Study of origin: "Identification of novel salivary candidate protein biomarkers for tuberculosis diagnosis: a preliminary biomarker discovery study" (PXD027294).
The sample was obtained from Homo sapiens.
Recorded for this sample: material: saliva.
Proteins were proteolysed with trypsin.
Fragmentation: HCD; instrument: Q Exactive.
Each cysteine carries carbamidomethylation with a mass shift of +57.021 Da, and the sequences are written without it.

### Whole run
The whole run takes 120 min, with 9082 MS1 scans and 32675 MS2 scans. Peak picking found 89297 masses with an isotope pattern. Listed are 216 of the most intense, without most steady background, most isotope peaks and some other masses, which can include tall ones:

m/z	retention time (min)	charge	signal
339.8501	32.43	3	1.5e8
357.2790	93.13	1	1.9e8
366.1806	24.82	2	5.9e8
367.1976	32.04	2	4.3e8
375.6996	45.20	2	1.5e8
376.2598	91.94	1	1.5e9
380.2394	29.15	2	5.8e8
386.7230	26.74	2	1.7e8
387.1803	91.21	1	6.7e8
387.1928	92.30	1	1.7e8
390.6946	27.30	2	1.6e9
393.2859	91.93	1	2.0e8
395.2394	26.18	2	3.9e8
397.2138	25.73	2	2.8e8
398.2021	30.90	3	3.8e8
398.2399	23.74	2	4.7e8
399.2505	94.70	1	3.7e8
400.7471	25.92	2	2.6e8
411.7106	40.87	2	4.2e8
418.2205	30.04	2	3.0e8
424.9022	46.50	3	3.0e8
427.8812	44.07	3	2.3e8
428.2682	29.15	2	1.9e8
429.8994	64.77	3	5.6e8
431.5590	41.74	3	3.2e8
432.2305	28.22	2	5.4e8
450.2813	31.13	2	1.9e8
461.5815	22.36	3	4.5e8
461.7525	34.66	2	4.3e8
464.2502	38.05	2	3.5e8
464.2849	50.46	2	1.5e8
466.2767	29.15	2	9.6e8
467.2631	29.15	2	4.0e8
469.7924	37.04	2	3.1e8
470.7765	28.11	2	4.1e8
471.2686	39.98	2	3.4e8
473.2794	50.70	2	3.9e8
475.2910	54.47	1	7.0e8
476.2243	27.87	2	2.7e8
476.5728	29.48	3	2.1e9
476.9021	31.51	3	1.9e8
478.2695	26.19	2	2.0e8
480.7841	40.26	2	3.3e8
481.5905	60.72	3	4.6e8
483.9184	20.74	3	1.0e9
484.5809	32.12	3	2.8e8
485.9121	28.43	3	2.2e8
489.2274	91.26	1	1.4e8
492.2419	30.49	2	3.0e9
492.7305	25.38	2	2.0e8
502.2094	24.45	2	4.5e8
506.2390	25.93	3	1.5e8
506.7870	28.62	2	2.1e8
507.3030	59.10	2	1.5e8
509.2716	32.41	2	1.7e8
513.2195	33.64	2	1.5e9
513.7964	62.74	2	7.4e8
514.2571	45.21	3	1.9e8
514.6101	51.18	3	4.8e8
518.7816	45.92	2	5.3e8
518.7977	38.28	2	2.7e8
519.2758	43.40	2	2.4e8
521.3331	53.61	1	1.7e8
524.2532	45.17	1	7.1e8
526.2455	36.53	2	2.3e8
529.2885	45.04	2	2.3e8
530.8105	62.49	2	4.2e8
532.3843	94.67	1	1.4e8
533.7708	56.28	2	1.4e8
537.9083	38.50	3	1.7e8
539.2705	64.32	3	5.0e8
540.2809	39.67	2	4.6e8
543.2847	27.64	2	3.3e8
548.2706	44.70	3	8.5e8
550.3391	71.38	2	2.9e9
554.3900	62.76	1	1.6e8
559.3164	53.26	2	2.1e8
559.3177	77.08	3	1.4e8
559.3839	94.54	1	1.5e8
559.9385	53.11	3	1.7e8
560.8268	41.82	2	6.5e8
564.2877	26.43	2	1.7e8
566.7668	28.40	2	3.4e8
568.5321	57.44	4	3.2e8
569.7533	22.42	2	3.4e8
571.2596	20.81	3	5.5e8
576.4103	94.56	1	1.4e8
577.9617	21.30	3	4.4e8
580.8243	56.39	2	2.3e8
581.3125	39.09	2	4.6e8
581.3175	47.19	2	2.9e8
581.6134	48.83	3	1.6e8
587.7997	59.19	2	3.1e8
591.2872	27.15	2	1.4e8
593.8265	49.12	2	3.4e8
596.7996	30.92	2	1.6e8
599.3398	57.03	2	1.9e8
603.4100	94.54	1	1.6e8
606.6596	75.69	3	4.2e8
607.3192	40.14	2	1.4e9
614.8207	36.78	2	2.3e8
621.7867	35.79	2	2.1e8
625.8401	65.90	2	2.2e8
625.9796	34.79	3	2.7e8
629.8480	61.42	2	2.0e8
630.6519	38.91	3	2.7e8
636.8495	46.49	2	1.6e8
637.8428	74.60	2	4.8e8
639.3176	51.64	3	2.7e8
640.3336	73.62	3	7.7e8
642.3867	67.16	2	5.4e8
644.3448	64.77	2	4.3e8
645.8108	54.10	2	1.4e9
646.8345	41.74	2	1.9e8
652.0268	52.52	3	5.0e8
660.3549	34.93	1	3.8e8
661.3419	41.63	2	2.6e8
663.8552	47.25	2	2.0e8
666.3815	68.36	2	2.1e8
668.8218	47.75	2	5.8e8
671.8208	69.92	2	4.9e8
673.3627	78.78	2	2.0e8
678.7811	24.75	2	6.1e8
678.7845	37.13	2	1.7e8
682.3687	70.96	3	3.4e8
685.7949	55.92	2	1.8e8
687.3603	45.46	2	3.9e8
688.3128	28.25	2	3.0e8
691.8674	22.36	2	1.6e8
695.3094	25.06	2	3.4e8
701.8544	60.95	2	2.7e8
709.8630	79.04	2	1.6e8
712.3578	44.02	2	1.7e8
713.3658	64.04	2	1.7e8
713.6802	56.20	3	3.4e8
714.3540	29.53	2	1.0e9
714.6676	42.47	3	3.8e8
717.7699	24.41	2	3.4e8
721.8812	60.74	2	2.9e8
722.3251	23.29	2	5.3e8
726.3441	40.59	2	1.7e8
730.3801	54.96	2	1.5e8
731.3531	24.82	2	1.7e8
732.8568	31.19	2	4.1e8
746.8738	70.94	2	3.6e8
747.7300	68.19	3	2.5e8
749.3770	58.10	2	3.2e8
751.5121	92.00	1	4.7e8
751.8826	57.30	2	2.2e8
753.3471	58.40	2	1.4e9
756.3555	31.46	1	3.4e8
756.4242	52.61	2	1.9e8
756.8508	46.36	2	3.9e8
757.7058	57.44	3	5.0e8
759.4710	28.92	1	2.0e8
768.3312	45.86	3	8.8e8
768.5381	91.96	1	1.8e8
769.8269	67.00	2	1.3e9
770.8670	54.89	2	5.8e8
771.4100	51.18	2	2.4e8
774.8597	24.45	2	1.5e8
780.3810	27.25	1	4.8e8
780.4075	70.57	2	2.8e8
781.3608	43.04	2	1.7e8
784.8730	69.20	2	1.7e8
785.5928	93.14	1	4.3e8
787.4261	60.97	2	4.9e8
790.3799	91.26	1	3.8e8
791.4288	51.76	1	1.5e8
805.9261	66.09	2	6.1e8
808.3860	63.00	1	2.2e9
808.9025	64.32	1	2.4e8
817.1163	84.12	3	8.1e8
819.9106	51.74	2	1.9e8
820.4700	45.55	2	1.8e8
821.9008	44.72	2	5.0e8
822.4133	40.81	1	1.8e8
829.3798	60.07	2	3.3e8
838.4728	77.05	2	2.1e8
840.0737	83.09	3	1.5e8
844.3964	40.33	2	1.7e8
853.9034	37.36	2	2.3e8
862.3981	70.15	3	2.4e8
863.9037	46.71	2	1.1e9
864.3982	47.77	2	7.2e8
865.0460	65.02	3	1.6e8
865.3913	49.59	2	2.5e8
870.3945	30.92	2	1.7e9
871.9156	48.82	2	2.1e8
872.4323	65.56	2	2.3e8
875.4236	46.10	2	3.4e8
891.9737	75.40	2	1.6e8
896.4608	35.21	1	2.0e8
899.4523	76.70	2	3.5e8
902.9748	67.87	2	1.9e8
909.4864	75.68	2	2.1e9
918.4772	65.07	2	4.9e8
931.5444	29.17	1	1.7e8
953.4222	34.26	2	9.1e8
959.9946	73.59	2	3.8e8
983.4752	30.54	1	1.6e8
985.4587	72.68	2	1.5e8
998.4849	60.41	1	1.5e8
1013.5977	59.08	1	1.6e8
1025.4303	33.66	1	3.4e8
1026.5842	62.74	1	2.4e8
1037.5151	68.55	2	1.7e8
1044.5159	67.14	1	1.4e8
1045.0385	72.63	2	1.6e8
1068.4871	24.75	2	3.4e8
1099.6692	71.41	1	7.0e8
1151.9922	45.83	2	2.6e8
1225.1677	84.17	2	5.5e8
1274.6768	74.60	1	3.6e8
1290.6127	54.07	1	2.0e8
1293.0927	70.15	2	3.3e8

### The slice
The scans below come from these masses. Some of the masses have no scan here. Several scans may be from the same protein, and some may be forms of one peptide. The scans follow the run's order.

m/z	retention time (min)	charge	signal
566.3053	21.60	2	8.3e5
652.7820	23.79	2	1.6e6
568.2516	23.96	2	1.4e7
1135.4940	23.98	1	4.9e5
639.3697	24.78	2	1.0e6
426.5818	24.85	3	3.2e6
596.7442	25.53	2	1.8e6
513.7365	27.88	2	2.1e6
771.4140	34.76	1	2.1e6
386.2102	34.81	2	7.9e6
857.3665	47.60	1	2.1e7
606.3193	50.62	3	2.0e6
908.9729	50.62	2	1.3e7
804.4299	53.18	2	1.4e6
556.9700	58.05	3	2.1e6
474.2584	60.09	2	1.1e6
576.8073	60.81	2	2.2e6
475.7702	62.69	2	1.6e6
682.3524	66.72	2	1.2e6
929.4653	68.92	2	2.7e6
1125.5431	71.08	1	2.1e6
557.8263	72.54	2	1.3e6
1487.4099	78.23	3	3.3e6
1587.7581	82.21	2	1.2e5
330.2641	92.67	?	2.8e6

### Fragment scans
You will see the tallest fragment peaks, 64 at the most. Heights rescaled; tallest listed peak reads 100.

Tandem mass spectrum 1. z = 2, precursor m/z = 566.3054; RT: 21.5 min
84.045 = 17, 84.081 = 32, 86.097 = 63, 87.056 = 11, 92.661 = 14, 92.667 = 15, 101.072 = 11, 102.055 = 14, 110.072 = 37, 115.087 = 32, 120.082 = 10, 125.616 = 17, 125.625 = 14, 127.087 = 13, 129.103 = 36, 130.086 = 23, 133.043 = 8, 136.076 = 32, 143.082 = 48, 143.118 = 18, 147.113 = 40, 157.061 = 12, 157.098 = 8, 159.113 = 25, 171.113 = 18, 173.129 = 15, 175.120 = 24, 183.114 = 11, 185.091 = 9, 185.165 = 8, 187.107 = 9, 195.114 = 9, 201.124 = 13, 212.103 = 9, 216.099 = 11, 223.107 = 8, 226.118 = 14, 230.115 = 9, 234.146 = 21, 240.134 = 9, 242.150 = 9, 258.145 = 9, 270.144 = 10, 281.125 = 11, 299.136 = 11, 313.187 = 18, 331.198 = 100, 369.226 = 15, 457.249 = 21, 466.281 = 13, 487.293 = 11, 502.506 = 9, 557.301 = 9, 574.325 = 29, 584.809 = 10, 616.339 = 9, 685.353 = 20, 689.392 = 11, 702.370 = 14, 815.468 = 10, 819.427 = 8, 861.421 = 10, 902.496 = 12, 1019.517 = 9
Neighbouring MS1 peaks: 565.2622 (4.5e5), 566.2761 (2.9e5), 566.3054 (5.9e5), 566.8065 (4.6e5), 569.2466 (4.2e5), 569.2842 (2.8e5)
Assigned peaks: y1+ at 147.113, y2+ at 234.146, y3+ at 331.198, y5+ at 487.293, y6+ at 574.325, y7+ at 702.370, y8+ at 815.468, y9+ at 902.496, b2+ at 143.082, b3+ at 230.115, y1-H2O+ at 129.103, y1-NH3+ at 130.086, y3-H2O+ at 313.187, y7-NH3+ at 685.353, b3-H2O+ at 212.103, b4-H2O+ at 299.136, a2+ at 115.087, parent-H2O++ at 557.301, int GV at 157.098, int SL-CO at 173.129, int SL-H2O at 183.114, int PS at 185.091, int SL at 201.124, int QS at 216.099, int LQ at 242.150, Q-NH3 immonium at 84.045, K-NH3 immonium at 84.081, L/I immonium at 86.097, Q immonium at 101.072
Potential peptides:
  AASSLQSGVPSK, probability 99%

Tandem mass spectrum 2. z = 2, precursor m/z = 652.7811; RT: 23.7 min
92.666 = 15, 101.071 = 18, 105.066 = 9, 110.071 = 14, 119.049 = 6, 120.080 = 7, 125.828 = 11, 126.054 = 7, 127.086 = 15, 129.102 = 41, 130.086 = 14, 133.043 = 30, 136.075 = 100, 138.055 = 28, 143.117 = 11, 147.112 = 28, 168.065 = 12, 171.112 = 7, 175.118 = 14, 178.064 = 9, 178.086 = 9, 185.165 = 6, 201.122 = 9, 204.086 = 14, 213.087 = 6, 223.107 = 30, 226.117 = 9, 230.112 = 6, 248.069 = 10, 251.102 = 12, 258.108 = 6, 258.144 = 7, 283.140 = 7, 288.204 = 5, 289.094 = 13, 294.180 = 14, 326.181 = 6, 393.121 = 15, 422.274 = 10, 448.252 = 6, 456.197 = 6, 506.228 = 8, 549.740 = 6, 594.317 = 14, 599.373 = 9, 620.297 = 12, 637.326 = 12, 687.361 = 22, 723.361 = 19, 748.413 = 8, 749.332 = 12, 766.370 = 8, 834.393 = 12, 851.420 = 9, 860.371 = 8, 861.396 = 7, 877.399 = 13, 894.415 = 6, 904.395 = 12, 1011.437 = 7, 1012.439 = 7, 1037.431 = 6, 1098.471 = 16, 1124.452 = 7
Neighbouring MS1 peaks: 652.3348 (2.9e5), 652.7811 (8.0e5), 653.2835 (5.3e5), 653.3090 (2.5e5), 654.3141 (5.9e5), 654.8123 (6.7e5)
Assigned peaks: no assignments
Potential peptides: unknown

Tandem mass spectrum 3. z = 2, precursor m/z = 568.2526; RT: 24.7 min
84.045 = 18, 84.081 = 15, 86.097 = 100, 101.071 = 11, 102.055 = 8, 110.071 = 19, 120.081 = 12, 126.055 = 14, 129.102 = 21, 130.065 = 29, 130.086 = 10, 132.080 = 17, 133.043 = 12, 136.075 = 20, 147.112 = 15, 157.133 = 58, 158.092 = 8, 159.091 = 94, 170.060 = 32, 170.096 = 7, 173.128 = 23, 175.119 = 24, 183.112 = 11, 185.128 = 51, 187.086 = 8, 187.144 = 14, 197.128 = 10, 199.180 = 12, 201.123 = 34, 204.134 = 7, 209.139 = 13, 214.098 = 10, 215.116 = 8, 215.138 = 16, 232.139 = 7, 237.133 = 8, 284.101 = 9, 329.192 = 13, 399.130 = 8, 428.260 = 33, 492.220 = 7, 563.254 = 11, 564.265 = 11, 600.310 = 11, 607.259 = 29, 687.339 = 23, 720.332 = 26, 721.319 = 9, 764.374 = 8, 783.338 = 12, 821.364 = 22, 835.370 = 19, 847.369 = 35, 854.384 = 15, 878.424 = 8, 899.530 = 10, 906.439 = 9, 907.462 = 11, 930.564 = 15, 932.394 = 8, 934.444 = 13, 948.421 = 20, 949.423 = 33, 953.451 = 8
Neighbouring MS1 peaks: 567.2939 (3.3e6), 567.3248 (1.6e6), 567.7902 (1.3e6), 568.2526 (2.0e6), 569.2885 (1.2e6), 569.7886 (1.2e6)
Assigned peaks: y1+ at 175.119, y2+ at 232.139, y5+ at 607.259, y7+ at 835.370, y1-NH3+ at 158.092, y2-NH3+ at 215.116, y8-NH3+ at 932.394, b2-NH3+ at 284.101, b3-NH3+ at 399.130, Q-NH3 immonium at 84.045, L/I immonium at 86.097, Q immonium at 101.071, C(cam) immonium at 133.043, W immonium at 159.091
Potential peptides:
  WNDISQCGR, probability 98%

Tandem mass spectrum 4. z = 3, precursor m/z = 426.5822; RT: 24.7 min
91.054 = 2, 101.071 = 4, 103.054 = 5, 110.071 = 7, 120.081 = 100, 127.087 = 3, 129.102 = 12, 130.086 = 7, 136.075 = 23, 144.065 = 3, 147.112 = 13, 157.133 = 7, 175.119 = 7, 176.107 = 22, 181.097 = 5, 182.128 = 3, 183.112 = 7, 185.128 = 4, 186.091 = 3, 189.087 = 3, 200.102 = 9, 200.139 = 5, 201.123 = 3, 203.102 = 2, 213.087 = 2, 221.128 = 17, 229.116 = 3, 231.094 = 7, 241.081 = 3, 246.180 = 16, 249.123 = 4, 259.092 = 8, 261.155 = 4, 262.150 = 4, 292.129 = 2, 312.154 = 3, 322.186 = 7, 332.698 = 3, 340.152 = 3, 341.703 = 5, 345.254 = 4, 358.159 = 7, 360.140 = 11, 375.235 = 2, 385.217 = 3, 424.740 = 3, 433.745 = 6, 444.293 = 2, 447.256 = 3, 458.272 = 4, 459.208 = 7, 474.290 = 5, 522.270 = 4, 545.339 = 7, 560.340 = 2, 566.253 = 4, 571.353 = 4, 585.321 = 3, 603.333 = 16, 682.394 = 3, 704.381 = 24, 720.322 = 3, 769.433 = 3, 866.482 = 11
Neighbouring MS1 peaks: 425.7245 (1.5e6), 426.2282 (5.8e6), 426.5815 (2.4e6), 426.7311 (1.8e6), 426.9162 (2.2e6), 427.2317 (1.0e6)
Assigned peaks: y1+ at 175.119, y4+ at 444.293, y5+ at 545.339, y6+ at 682.394, y6++ at 341.703, y7+ at 769.433, y7++ at 385.217, y8+ at 866.482, y8++ at 433.745, b2+ at 185.128, y6-H2O++ at 332.698, y8-H2O++ at 424.740, a2+ at 157.133, Q immonium at 101.071, H immonium at 110.071
Potential peptides:
  LAQVPSHTVVAR, probability 90%

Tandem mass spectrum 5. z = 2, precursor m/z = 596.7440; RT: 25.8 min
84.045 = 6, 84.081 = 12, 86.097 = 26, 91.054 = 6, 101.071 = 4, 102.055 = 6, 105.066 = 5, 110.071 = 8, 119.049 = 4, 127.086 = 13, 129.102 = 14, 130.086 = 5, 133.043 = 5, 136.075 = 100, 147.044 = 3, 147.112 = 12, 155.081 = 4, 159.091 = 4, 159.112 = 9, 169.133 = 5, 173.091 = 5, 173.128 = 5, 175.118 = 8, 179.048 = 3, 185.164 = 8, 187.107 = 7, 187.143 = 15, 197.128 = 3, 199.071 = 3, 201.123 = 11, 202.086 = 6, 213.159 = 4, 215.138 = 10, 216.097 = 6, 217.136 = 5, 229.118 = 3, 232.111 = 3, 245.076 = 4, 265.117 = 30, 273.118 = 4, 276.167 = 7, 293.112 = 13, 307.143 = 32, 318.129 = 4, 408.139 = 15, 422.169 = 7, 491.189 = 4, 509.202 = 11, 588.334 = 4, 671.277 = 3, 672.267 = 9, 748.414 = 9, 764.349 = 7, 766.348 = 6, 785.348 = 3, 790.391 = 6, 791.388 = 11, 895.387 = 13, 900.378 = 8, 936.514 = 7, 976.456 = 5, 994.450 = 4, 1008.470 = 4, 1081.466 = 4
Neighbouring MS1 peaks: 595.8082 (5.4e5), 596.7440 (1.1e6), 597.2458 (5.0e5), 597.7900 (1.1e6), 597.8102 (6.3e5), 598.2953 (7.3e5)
Assigned peaks: y1+ at 147.112, y2+ at 307.143, y3+ at 422.169, y4+ at 509.202, y5+ at 672.267, y6+ at 785.348, y7+ at 900.378, b2+ at 293.112, b3+ at 408.139, y1-H2O+ at 129.102, y1-NH3+ at 130.086, y4-H2O+ at 491.189, a2+ at 265.117, int DL-CO at 201.123, int DL at 229.118, int ED at 245.076, E-H2O immonium at 84.045, K-NH3 immonium at 84.081, L/I immonium at 86.097, E immonium at 102.055, C(cam) immonium at 133.043, Y immonium at 136.075
Potential peptides:
  YEDLYSN(+0.98)CK, probability 99%

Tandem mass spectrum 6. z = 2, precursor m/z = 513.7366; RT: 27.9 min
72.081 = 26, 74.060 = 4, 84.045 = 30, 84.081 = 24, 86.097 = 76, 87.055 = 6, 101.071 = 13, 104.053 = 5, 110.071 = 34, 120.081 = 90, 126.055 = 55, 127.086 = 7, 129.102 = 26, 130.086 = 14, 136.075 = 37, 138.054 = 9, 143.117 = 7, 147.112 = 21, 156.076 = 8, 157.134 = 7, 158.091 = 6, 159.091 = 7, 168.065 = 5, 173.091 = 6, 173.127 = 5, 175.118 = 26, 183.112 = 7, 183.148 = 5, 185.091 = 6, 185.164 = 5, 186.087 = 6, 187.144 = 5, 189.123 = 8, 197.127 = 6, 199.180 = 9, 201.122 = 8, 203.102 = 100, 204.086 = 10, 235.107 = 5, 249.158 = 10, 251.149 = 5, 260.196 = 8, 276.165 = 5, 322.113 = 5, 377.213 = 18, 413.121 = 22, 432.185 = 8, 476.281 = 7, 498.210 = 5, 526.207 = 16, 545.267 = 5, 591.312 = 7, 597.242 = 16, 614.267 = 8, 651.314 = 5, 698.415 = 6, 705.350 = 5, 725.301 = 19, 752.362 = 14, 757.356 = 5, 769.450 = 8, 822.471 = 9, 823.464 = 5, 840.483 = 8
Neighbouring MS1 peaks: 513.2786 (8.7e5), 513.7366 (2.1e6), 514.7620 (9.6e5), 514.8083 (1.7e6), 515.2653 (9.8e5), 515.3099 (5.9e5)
Assigned peaks: y2+ at 203.102, b3+ at 413.121, b4+ at 526.207, b5+ at 597.242, b6+ at 725.301, y2-H2O+ at 185.091, a4+ at 498.210, V immonium at 72.081, Q-NH3 immonium at 84.045, L/I immonium at 86.097, Q immonium at 101.071, H immonium at 110.071
Potential peptides:
  DCHLAQVPS, probability 98%

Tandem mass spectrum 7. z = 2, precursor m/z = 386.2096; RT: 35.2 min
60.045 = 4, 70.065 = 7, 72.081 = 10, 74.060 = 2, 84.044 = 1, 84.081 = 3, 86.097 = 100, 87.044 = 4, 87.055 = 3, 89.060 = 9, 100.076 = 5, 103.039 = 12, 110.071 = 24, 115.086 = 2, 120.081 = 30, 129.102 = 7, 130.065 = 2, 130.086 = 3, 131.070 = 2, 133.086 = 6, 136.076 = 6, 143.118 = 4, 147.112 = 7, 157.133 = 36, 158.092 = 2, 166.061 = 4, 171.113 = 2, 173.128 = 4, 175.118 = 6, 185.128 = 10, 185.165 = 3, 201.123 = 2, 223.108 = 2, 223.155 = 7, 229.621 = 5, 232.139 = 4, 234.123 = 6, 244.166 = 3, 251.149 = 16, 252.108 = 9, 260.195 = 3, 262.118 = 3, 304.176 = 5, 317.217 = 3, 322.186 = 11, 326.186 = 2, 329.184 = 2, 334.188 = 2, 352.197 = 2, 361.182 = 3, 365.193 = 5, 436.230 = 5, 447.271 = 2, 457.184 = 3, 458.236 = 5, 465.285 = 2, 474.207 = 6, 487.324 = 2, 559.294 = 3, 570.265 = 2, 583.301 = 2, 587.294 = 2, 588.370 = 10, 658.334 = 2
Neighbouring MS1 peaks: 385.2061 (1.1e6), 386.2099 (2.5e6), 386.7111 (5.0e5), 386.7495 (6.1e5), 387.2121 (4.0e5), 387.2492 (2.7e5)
Assigned peaks: y2+ at 223.108, y4+ at 474.207, y5+ at 587.294, y6+ at 658.334, b2+ at 185.128, y4-NH3+ at 457.184, y5-NH3+ at 570.265, a2+ at 157.133, int LH-CO at 223.155, int NF-CO at 234.123, int LH at 251.149, int HN at 252.108, int NF at 262.118, int ALH at 322.186, int LHN at 365.193, int ALHN at 436.230, L/I immonium at 86.097, N immonium at 87.055, H immonium at 110.071, F immonium at 120.081
Potential peptides:
  LALHNFG, probability 98%

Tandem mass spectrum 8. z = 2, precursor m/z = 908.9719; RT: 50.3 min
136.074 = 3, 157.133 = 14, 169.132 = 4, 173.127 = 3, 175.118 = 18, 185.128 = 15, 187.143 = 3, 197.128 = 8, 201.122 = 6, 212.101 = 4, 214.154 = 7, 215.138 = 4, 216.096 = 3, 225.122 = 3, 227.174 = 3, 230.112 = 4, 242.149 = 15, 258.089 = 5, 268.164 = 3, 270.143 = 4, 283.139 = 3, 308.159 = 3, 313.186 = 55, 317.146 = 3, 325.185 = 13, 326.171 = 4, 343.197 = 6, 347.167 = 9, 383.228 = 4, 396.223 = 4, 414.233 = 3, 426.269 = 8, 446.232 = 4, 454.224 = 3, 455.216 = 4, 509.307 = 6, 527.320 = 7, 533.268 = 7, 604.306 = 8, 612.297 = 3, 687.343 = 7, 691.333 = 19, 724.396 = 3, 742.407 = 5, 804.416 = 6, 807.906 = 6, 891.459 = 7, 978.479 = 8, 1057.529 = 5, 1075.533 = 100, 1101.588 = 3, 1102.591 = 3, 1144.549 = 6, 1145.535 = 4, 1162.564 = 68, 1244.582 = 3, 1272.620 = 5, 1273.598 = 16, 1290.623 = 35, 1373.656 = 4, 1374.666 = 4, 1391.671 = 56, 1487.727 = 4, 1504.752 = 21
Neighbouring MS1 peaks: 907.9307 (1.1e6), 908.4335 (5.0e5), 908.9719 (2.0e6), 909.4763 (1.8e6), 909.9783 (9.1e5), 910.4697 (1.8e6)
Assigned peaks: y1+ at 175.118, y3+ at 347.167, y4+ at 446.232, y5+ at 533.268, y6+ at 604.306, y7+ at 691.333, y8+ at 804.416, y10+ at 978.479, y11+ at 1075.533, y12+ at 1162.564, y13+ at 1290.623, y14+ at 1391.671, y15+ at 1504.752, b2+ at 185.128, b3+ at 313.186, b4+ at 426.269, b5+ at 527.320, b7+ at 742.407, y11-H2O+ at 1057.529, y12-H2O+ at 1144.549, y12-NH3+ at 1145.535, y13-H2O+ at 1272.620, y13-NH3+ at 1273.598, y14-H2O+ at 1373.656, y15-NH3+ at 1487.727, y16-H2O++ at 807.906, b5-H2O+ at 509.307, b7-H2O+ at 724.396, a2+ at 157.133, int SL-CO at 173.127, int LT-CO at 187.143, int LT-H2O at 197.128, int SL at 201.122, int TQ-H2O at 212.101, int IQ-CO at 214.154, int LT at 215.138, int QS at 216.096, int TQ at 230.112, int IQ at 242.149, int TQS at 317.146, int QLT-H2O at 325.185, int QLT at 343.197, y14-H2O+ isotope at 1374.666
Potential peptides:
  AIQLTQSPSSLSASVGDR, probability 99%

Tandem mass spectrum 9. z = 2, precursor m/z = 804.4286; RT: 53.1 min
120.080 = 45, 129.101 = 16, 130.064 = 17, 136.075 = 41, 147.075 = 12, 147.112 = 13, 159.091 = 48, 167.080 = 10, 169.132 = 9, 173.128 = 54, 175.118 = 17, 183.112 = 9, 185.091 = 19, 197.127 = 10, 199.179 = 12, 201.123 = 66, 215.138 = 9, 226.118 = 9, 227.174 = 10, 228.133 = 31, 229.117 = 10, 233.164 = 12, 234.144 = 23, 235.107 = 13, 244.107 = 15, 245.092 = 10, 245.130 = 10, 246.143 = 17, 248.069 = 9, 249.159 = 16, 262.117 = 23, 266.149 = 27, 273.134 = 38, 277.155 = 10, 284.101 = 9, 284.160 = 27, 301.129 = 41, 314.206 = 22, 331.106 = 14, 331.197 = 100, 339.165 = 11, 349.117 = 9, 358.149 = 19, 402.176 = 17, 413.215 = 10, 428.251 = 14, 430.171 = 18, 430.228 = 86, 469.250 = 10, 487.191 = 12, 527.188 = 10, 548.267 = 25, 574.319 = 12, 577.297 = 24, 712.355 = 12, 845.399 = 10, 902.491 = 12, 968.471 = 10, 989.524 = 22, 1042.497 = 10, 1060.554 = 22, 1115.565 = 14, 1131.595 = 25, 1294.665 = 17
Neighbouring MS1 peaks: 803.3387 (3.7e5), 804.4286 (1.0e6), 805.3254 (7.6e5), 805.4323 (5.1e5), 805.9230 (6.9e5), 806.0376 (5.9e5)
Against scan 1, the neutral mass is about 476.25 Da heavier. Shared peaks include that scan's y1+, y2+, y3+, y6+ and y9+.
Assigned peaks: y1+ at 147.112, y2+ at 234.144, y3+ at 331.197, y6+ at 574.319, y9+ at 902.491, y10+ at 989.524, y11+ at 1060.554, y12+ at 1131.595, y13+ at 1294.665, b2+ at 201.123, b3+ at 314.206, y1-H2O+ at 129.101, b2-H2O+ at 183.112, a2+ at 173.128, int VPS-H2O at 266.149, int VPS at 284.160, Y immonium at 136.075
Potential peptides:
  SLIYAASSLQSGVPSK, probability 90%

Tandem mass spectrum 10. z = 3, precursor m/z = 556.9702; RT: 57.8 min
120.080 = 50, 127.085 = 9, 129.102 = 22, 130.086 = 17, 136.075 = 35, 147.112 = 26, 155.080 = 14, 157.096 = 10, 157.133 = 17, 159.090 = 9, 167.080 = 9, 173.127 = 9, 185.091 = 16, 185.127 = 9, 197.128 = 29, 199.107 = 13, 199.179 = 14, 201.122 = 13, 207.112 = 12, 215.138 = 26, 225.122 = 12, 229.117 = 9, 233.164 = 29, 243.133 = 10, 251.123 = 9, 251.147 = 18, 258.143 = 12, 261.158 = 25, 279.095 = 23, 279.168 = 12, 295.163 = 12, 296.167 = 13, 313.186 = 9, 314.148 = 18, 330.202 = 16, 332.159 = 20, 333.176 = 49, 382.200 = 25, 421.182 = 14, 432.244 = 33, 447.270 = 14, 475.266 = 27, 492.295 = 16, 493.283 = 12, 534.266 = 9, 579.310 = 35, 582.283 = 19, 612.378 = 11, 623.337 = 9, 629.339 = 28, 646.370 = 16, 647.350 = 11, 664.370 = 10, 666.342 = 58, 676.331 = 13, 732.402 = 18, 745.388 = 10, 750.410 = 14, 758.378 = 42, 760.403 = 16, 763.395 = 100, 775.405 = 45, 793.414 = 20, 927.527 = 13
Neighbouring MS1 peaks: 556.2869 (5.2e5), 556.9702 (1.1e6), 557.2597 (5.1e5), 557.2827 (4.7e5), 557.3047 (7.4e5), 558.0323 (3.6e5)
Assigned peaks: y1+ at 147.112, y3+ at 333.176, y4+ at 432.244, y5+ at 579.310, y6+ at 666.342, y7+ at 763.395, y7++ at 382.200, b2+ at 243.133, b5+ at 664.370, b6+ at 793.414, y1-H2O+ at 129.102, y1-NH3+ at 130.086, y2-H2O+ at 258.143, y7-H2O+ at 745.388, b2-H2O+ at 225.122, b4-H2O+ at 475.266, b5-H2O+ at 646.370, b5-NH3+ at 647.350, b6-H2O+ at 775.405, a2+ at 215.138, int VG at 157.096, int PS-H2O at 167.080, int PS at 185.091, int LH at 251.147, int PSF-H2O at 314.148, int PSF at 332.159, F immonium at 120.080
Potential peptides:
  ELLHK(+43.01)ELPSFVGEK, probability 90%

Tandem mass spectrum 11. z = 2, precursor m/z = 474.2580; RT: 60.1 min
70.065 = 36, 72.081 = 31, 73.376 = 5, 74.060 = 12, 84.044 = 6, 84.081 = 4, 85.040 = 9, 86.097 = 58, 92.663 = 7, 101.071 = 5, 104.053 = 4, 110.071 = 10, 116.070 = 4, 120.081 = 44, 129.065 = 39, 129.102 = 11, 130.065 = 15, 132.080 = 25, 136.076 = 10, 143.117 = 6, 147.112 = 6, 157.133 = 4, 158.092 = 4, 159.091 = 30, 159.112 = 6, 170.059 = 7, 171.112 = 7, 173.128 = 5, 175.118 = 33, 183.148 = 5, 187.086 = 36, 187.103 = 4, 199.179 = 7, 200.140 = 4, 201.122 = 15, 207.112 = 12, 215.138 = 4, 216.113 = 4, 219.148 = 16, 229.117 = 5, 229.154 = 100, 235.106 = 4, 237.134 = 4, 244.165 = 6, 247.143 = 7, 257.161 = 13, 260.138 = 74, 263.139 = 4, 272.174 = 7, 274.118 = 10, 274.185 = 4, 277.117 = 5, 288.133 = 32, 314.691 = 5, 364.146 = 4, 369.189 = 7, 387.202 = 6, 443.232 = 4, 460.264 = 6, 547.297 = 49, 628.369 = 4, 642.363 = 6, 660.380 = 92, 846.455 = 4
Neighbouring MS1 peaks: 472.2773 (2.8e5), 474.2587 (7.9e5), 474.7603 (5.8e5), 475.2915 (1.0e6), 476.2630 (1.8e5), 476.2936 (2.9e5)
Assigned peaks: y1+ at 175.118, y4+ at 547.297, y5+ at 660.380, y6+ at 846.455, b2+ at 288.133, b6++ at 387.202, y1-NH3+ at 158.092, y5-H2O+ at 642.363, a1+ at 74.060, a2+ at 260.138, L/I immonium at 86.097, W immonium at 159.091
Potential peptides:
  TWIDRTR, probability 80%

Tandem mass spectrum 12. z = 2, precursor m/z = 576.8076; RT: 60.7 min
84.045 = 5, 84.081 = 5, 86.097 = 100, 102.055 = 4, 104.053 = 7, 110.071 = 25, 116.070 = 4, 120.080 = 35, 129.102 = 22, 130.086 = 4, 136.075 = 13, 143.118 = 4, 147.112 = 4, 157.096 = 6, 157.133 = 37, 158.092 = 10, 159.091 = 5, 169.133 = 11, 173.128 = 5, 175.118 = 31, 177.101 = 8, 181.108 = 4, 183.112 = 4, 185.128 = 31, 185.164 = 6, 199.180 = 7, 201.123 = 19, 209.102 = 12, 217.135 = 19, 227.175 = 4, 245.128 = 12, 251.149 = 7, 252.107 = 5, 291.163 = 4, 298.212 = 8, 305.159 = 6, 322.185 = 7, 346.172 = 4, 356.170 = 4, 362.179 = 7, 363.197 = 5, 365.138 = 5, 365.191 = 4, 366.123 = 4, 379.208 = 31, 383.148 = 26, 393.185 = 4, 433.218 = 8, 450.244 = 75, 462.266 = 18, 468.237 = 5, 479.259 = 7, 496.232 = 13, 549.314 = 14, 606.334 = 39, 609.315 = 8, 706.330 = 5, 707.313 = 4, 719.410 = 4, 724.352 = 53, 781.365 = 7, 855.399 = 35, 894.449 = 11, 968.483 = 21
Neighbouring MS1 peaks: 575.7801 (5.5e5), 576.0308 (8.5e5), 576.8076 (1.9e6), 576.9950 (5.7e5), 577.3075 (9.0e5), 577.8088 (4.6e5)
Assigned peaks: y1+ at 175.118, y3+ at 363.197, y4+ at 462.266, y7+ at 855.399, y8+ at 968.483, b2+ at 185.128, b3+ at 298.212, y1-NH3+ at 158.092, y3-NH3+ at 346.172, a2+ at 157.133, int VT-CO at 173.128, int VT-H2O at 183.112, int II-CO at 199.180, int VT at 201.123, int II at 227.175, L/I immonium at 86.097, M immonium at 104.053, F immonium at 120.080
Potential peptides:
  AIIMFDVTSR, probability 99%

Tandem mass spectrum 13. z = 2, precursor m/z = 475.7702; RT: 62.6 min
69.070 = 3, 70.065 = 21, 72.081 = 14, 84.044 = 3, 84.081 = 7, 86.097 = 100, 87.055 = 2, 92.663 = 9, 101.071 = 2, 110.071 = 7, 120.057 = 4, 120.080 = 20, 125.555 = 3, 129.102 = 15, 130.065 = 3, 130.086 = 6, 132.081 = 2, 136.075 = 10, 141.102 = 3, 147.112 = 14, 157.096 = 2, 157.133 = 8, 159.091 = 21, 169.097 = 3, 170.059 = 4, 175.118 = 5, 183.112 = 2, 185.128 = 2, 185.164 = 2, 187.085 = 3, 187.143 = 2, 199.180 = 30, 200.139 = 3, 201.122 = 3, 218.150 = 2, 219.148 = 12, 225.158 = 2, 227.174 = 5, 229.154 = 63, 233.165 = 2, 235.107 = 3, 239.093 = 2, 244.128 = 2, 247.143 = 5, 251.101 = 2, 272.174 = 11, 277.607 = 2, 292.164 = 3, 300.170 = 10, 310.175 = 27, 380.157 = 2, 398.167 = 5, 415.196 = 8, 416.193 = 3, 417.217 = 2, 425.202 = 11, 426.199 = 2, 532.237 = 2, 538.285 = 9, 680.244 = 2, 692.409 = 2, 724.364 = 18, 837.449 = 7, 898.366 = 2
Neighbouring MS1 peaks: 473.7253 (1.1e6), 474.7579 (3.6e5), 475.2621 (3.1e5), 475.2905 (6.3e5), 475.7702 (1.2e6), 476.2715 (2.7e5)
Assigned peaks: y1+ at 147.112, y2+ at 310.175, y3+ at 425.202, y4+ at 538.285, y5+ at 724.364, y6+ at 837.449, b2+ at 227.174, y1-H2O+ at 129.102, y1-NH3+ at 130.086, y2-H2O+ at 292.164, a2+ at 199.180, int LW-CO at 272.174, int LW at 300.170, int WLD at 415.196, K-NH3 immonium at 84.081, L/I immonium at 86.097, Y immonium at 136.075, W immonium at 159.091
Potential peptides:
  ILWLDYK, probability 99%

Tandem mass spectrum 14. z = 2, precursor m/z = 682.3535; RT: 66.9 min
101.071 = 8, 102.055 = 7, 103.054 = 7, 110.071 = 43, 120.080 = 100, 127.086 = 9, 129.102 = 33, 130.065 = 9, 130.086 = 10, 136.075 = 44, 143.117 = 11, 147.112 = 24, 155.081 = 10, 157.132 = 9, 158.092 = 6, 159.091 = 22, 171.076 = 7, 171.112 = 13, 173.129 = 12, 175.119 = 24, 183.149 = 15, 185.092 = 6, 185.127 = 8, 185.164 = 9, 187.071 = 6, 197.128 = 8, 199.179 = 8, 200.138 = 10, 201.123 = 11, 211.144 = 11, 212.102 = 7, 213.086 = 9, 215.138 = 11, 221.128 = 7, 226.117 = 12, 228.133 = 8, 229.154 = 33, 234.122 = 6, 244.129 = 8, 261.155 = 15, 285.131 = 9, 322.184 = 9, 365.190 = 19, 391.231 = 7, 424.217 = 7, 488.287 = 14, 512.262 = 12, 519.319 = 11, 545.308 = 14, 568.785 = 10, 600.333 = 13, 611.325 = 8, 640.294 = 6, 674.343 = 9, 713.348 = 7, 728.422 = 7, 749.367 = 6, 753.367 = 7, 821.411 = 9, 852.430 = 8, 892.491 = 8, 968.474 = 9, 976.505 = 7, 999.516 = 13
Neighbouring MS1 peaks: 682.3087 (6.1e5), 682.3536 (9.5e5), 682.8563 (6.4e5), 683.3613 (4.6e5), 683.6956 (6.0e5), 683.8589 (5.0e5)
Assigned peaks: y1+ at 147.112, y2+ at 261.155, y3+ at 424.217, y5+ at 640.294, y6+ at 753.367, y7+ at 852.430, y8+ at 999.516, y9++ at 568.785, b2+ at 228.133, b3+ at 365.190, b4+ at 512.262, b5+ at 611.325, y1-H2O+ at 129.102, y1-NH3+ at 130.086, y2-NH3+ at 244.129, a2+ at 200.138, int IS-CO at 173.129, int IS at 201.123, int HF at 285.131, E immonium at 102.055, H immonium at 110.071, F immonium at 120.080, Y immonium at 136.075
Potential peptides:
  (+43.01)-ALHFVISEYNK, probability 85%

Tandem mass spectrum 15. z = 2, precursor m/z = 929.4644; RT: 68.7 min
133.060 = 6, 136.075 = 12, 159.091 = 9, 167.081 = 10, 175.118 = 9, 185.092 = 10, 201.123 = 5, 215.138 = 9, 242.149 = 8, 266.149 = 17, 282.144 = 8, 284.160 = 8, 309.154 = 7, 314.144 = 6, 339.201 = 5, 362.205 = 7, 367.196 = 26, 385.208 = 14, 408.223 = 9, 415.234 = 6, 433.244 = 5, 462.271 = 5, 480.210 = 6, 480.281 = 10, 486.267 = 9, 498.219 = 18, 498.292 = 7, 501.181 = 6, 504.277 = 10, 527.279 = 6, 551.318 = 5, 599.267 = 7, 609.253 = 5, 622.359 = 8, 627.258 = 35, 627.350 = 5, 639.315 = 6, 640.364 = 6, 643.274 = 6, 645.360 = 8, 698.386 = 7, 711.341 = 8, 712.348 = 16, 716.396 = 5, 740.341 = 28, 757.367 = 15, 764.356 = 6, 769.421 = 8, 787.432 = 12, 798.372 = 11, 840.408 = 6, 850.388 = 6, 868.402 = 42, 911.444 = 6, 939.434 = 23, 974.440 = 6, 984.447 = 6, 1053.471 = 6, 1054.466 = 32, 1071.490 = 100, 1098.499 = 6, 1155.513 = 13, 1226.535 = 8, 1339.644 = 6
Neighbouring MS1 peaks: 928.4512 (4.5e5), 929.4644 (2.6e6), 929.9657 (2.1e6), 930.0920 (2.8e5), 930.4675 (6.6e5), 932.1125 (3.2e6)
Assigned peaks: y1+ at 133.060, y9+ at 974.440, y10+ at 1071.490, b6+ at 527.279, b7+ at 640.364, b8+ at 787.432, y3-H2O+ at 314.144, y10-H2O+ at 1053.471, y10-NH3+ at 1054.466, b4-H2O+ at 309.154, b5-H2O+ at 408.223, b7-H2O+ at 622.359, b8-H2O+ at 769.421, int PSV-H2O at 266.149, int PPS at 282.144, int PSV at 284.160, int TLF at 362.205, int PSVT at 385.208, int PPSSE at 498.219, int PSVTL at 498.292, int PPSSEE at 627.258, int PSVTLF at 645.360
Potential peptides:
  AAPSVTLFPPSSEELQAN, probability 90%

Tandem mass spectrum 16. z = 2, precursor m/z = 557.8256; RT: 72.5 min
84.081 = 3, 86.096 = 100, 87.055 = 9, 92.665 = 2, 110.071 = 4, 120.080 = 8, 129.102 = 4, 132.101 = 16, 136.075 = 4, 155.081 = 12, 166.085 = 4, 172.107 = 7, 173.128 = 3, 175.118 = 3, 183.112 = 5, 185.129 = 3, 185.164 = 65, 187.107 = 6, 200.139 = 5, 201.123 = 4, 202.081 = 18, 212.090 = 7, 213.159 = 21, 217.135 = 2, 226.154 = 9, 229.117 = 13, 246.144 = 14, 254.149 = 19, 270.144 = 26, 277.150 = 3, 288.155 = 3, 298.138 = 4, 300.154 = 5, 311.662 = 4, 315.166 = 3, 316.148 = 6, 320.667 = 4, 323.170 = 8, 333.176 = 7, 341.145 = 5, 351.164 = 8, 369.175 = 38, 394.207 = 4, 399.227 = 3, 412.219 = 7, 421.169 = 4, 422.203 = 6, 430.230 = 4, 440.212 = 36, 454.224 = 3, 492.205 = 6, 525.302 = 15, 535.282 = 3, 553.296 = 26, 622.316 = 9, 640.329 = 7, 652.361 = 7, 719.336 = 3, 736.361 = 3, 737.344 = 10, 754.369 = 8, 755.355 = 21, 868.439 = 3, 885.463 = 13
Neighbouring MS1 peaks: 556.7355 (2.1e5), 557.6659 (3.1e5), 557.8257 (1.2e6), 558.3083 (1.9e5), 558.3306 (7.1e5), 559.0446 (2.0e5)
Assigned peaks: no assignments
Potential peptides: unassigned

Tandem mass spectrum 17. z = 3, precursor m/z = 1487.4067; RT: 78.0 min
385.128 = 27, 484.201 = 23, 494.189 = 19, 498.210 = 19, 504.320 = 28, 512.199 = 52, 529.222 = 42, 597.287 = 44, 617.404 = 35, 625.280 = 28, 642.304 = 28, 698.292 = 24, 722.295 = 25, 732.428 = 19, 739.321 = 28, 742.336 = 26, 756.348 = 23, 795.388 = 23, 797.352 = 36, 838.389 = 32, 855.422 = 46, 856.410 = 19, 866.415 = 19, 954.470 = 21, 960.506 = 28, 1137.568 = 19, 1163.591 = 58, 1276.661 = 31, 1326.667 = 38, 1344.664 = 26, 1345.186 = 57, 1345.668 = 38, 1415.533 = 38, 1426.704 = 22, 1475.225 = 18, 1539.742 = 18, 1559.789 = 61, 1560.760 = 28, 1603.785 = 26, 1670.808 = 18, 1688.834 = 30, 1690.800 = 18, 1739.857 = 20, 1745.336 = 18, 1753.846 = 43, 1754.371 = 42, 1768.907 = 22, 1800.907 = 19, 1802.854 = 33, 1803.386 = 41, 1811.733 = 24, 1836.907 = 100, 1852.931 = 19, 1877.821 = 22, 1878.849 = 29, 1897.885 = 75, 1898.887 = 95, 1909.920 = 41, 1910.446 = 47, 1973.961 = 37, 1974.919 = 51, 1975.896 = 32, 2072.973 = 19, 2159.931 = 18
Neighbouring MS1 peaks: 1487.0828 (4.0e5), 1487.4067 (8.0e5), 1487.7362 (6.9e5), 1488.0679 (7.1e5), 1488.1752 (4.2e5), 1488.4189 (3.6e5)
Assigned peaks: y4+ at 504.320, y5+ at 617.404, y6+ at 732.428, y8+ at 960.506, y15+ at 1739.857, y16+ at 1836.907, y17+ at 1973.961, y24++ at 1345.186, y26++ at 1475.225, y28++ at 1603.785, y31++ at 1753.846, y32++ at 1803.386, y33++ at 1852.931, y34++ at 1909.920, b5+ at 529.222, b6+ at 642.304, b7+ at 756.348, b8+ at 855.422, b9+ at 954.470, y31-NH3++ at 1745.336, b5-NH3+ at 512.199, b6-NH3+ at 625.280, b7-NH3+ at 739.321, b8-NH3+ at 838.389
Potential peptides:
  LGEDNINVVEGNEQFISASK(+43.01)SIVHPSYNSNTLNNDIMLIK, probability 30%

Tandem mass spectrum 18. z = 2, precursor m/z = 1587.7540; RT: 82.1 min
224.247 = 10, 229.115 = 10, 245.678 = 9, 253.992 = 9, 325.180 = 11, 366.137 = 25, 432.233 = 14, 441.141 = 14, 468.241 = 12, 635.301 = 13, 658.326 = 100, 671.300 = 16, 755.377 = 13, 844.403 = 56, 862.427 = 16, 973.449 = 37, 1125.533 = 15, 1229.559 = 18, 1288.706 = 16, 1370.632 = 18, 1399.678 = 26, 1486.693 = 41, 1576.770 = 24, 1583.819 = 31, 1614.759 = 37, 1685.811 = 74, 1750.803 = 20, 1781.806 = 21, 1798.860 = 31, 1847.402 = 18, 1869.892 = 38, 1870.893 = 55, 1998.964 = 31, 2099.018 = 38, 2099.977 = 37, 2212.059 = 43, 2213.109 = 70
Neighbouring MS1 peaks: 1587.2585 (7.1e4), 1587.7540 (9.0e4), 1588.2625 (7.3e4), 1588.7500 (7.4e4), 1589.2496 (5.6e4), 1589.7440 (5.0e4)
Assigned peaks: y3+ at 432.233, y5+ at 658.326, y6+ at 844.403, y7+ at 973.449, y11+ at 1399.678, y12+ at 1486.693, y13+ at 1614.759, y14+ at 1685.811, y15+ at 1798.860, y16+ at 1869.892, y17+ at 1998.964, y18+ at 2099.977, y19+ at 2213.109, int DL at 229.115, y16+ isotope at 1870.893
Potential peptides:
  GMDLEETSVLTQ(+0.98)ALAQSGQQLEWPEAWR, probability 80%

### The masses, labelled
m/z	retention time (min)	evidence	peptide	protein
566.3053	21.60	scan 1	AASSLQSGVPSK	IGKV1-16
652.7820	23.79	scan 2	unknown	-
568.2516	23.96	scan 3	WNDISQCGR	ERO1A
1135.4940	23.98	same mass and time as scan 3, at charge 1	WNDISQCGR	ERO1A
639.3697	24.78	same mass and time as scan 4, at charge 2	LAQVPSHTVVAR	TF
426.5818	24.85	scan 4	LAQVPSHTVVAR	TF
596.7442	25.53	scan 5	YEDLYSN(+0.98)CK	CRISP3
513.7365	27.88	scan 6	DCHLAQVPS	TF
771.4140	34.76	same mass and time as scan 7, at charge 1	LALHNFG	NUTF2
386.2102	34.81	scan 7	LALHNFG	NUTF2
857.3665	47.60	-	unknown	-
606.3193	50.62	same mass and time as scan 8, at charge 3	AIQLTQSPSSLSASVGDR	IGKV1D-13
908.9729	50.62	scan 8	AIQLTQSPSSLSASVGDR	IGKV1D-13
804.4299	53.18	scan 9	SLIYAASSLQSGVPSK	IGKV1-16
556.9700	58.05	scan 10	ELLHK(+43.01)ELPSFVGEK	S100A2
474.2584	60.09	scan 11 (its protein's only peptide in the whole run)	TWIDRTR (uncertain)	ADCY3, if the peptide is right (rests on one peptide)
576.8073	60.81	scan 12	AIIMFDVTSR	RAN
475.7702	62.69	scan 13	ILWLDYK	PKM
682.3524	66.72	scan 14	(+43.01)-ALHFVISEYNK	CST2
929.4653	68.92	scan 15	AAPSVTLFPPSSEELQAN	IGLC2 (or a close relative)
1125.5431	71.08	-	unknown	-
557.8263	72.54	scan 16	unknown	-
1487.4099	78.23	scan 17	LGEDNINVVEGNEQFISASK(+43.01)SIVHPSYNSNTLNNDIMLIK (only a guess)	PRSS1 of Bos taurus, a contaminant, if the peptide is right
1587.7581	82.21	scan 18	GMDLEETSVLTQ(+0.98)ALAQSGQQLEWPEAWR (uncertain)	TYMP, if the peptide is right
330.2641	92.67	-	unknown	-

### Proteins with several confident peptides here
- Scans 1 and 9: 2 peptides of Immunoglobulin kappa variable 1-16 (IGKV1-16, P04430). These scans cover residues 68-83 of its 117 residues.
- Scans 4 and 6: 2 peptides of Serotransferrin (TF, P02787). These scans cover residues 259-273 of its 698 residues.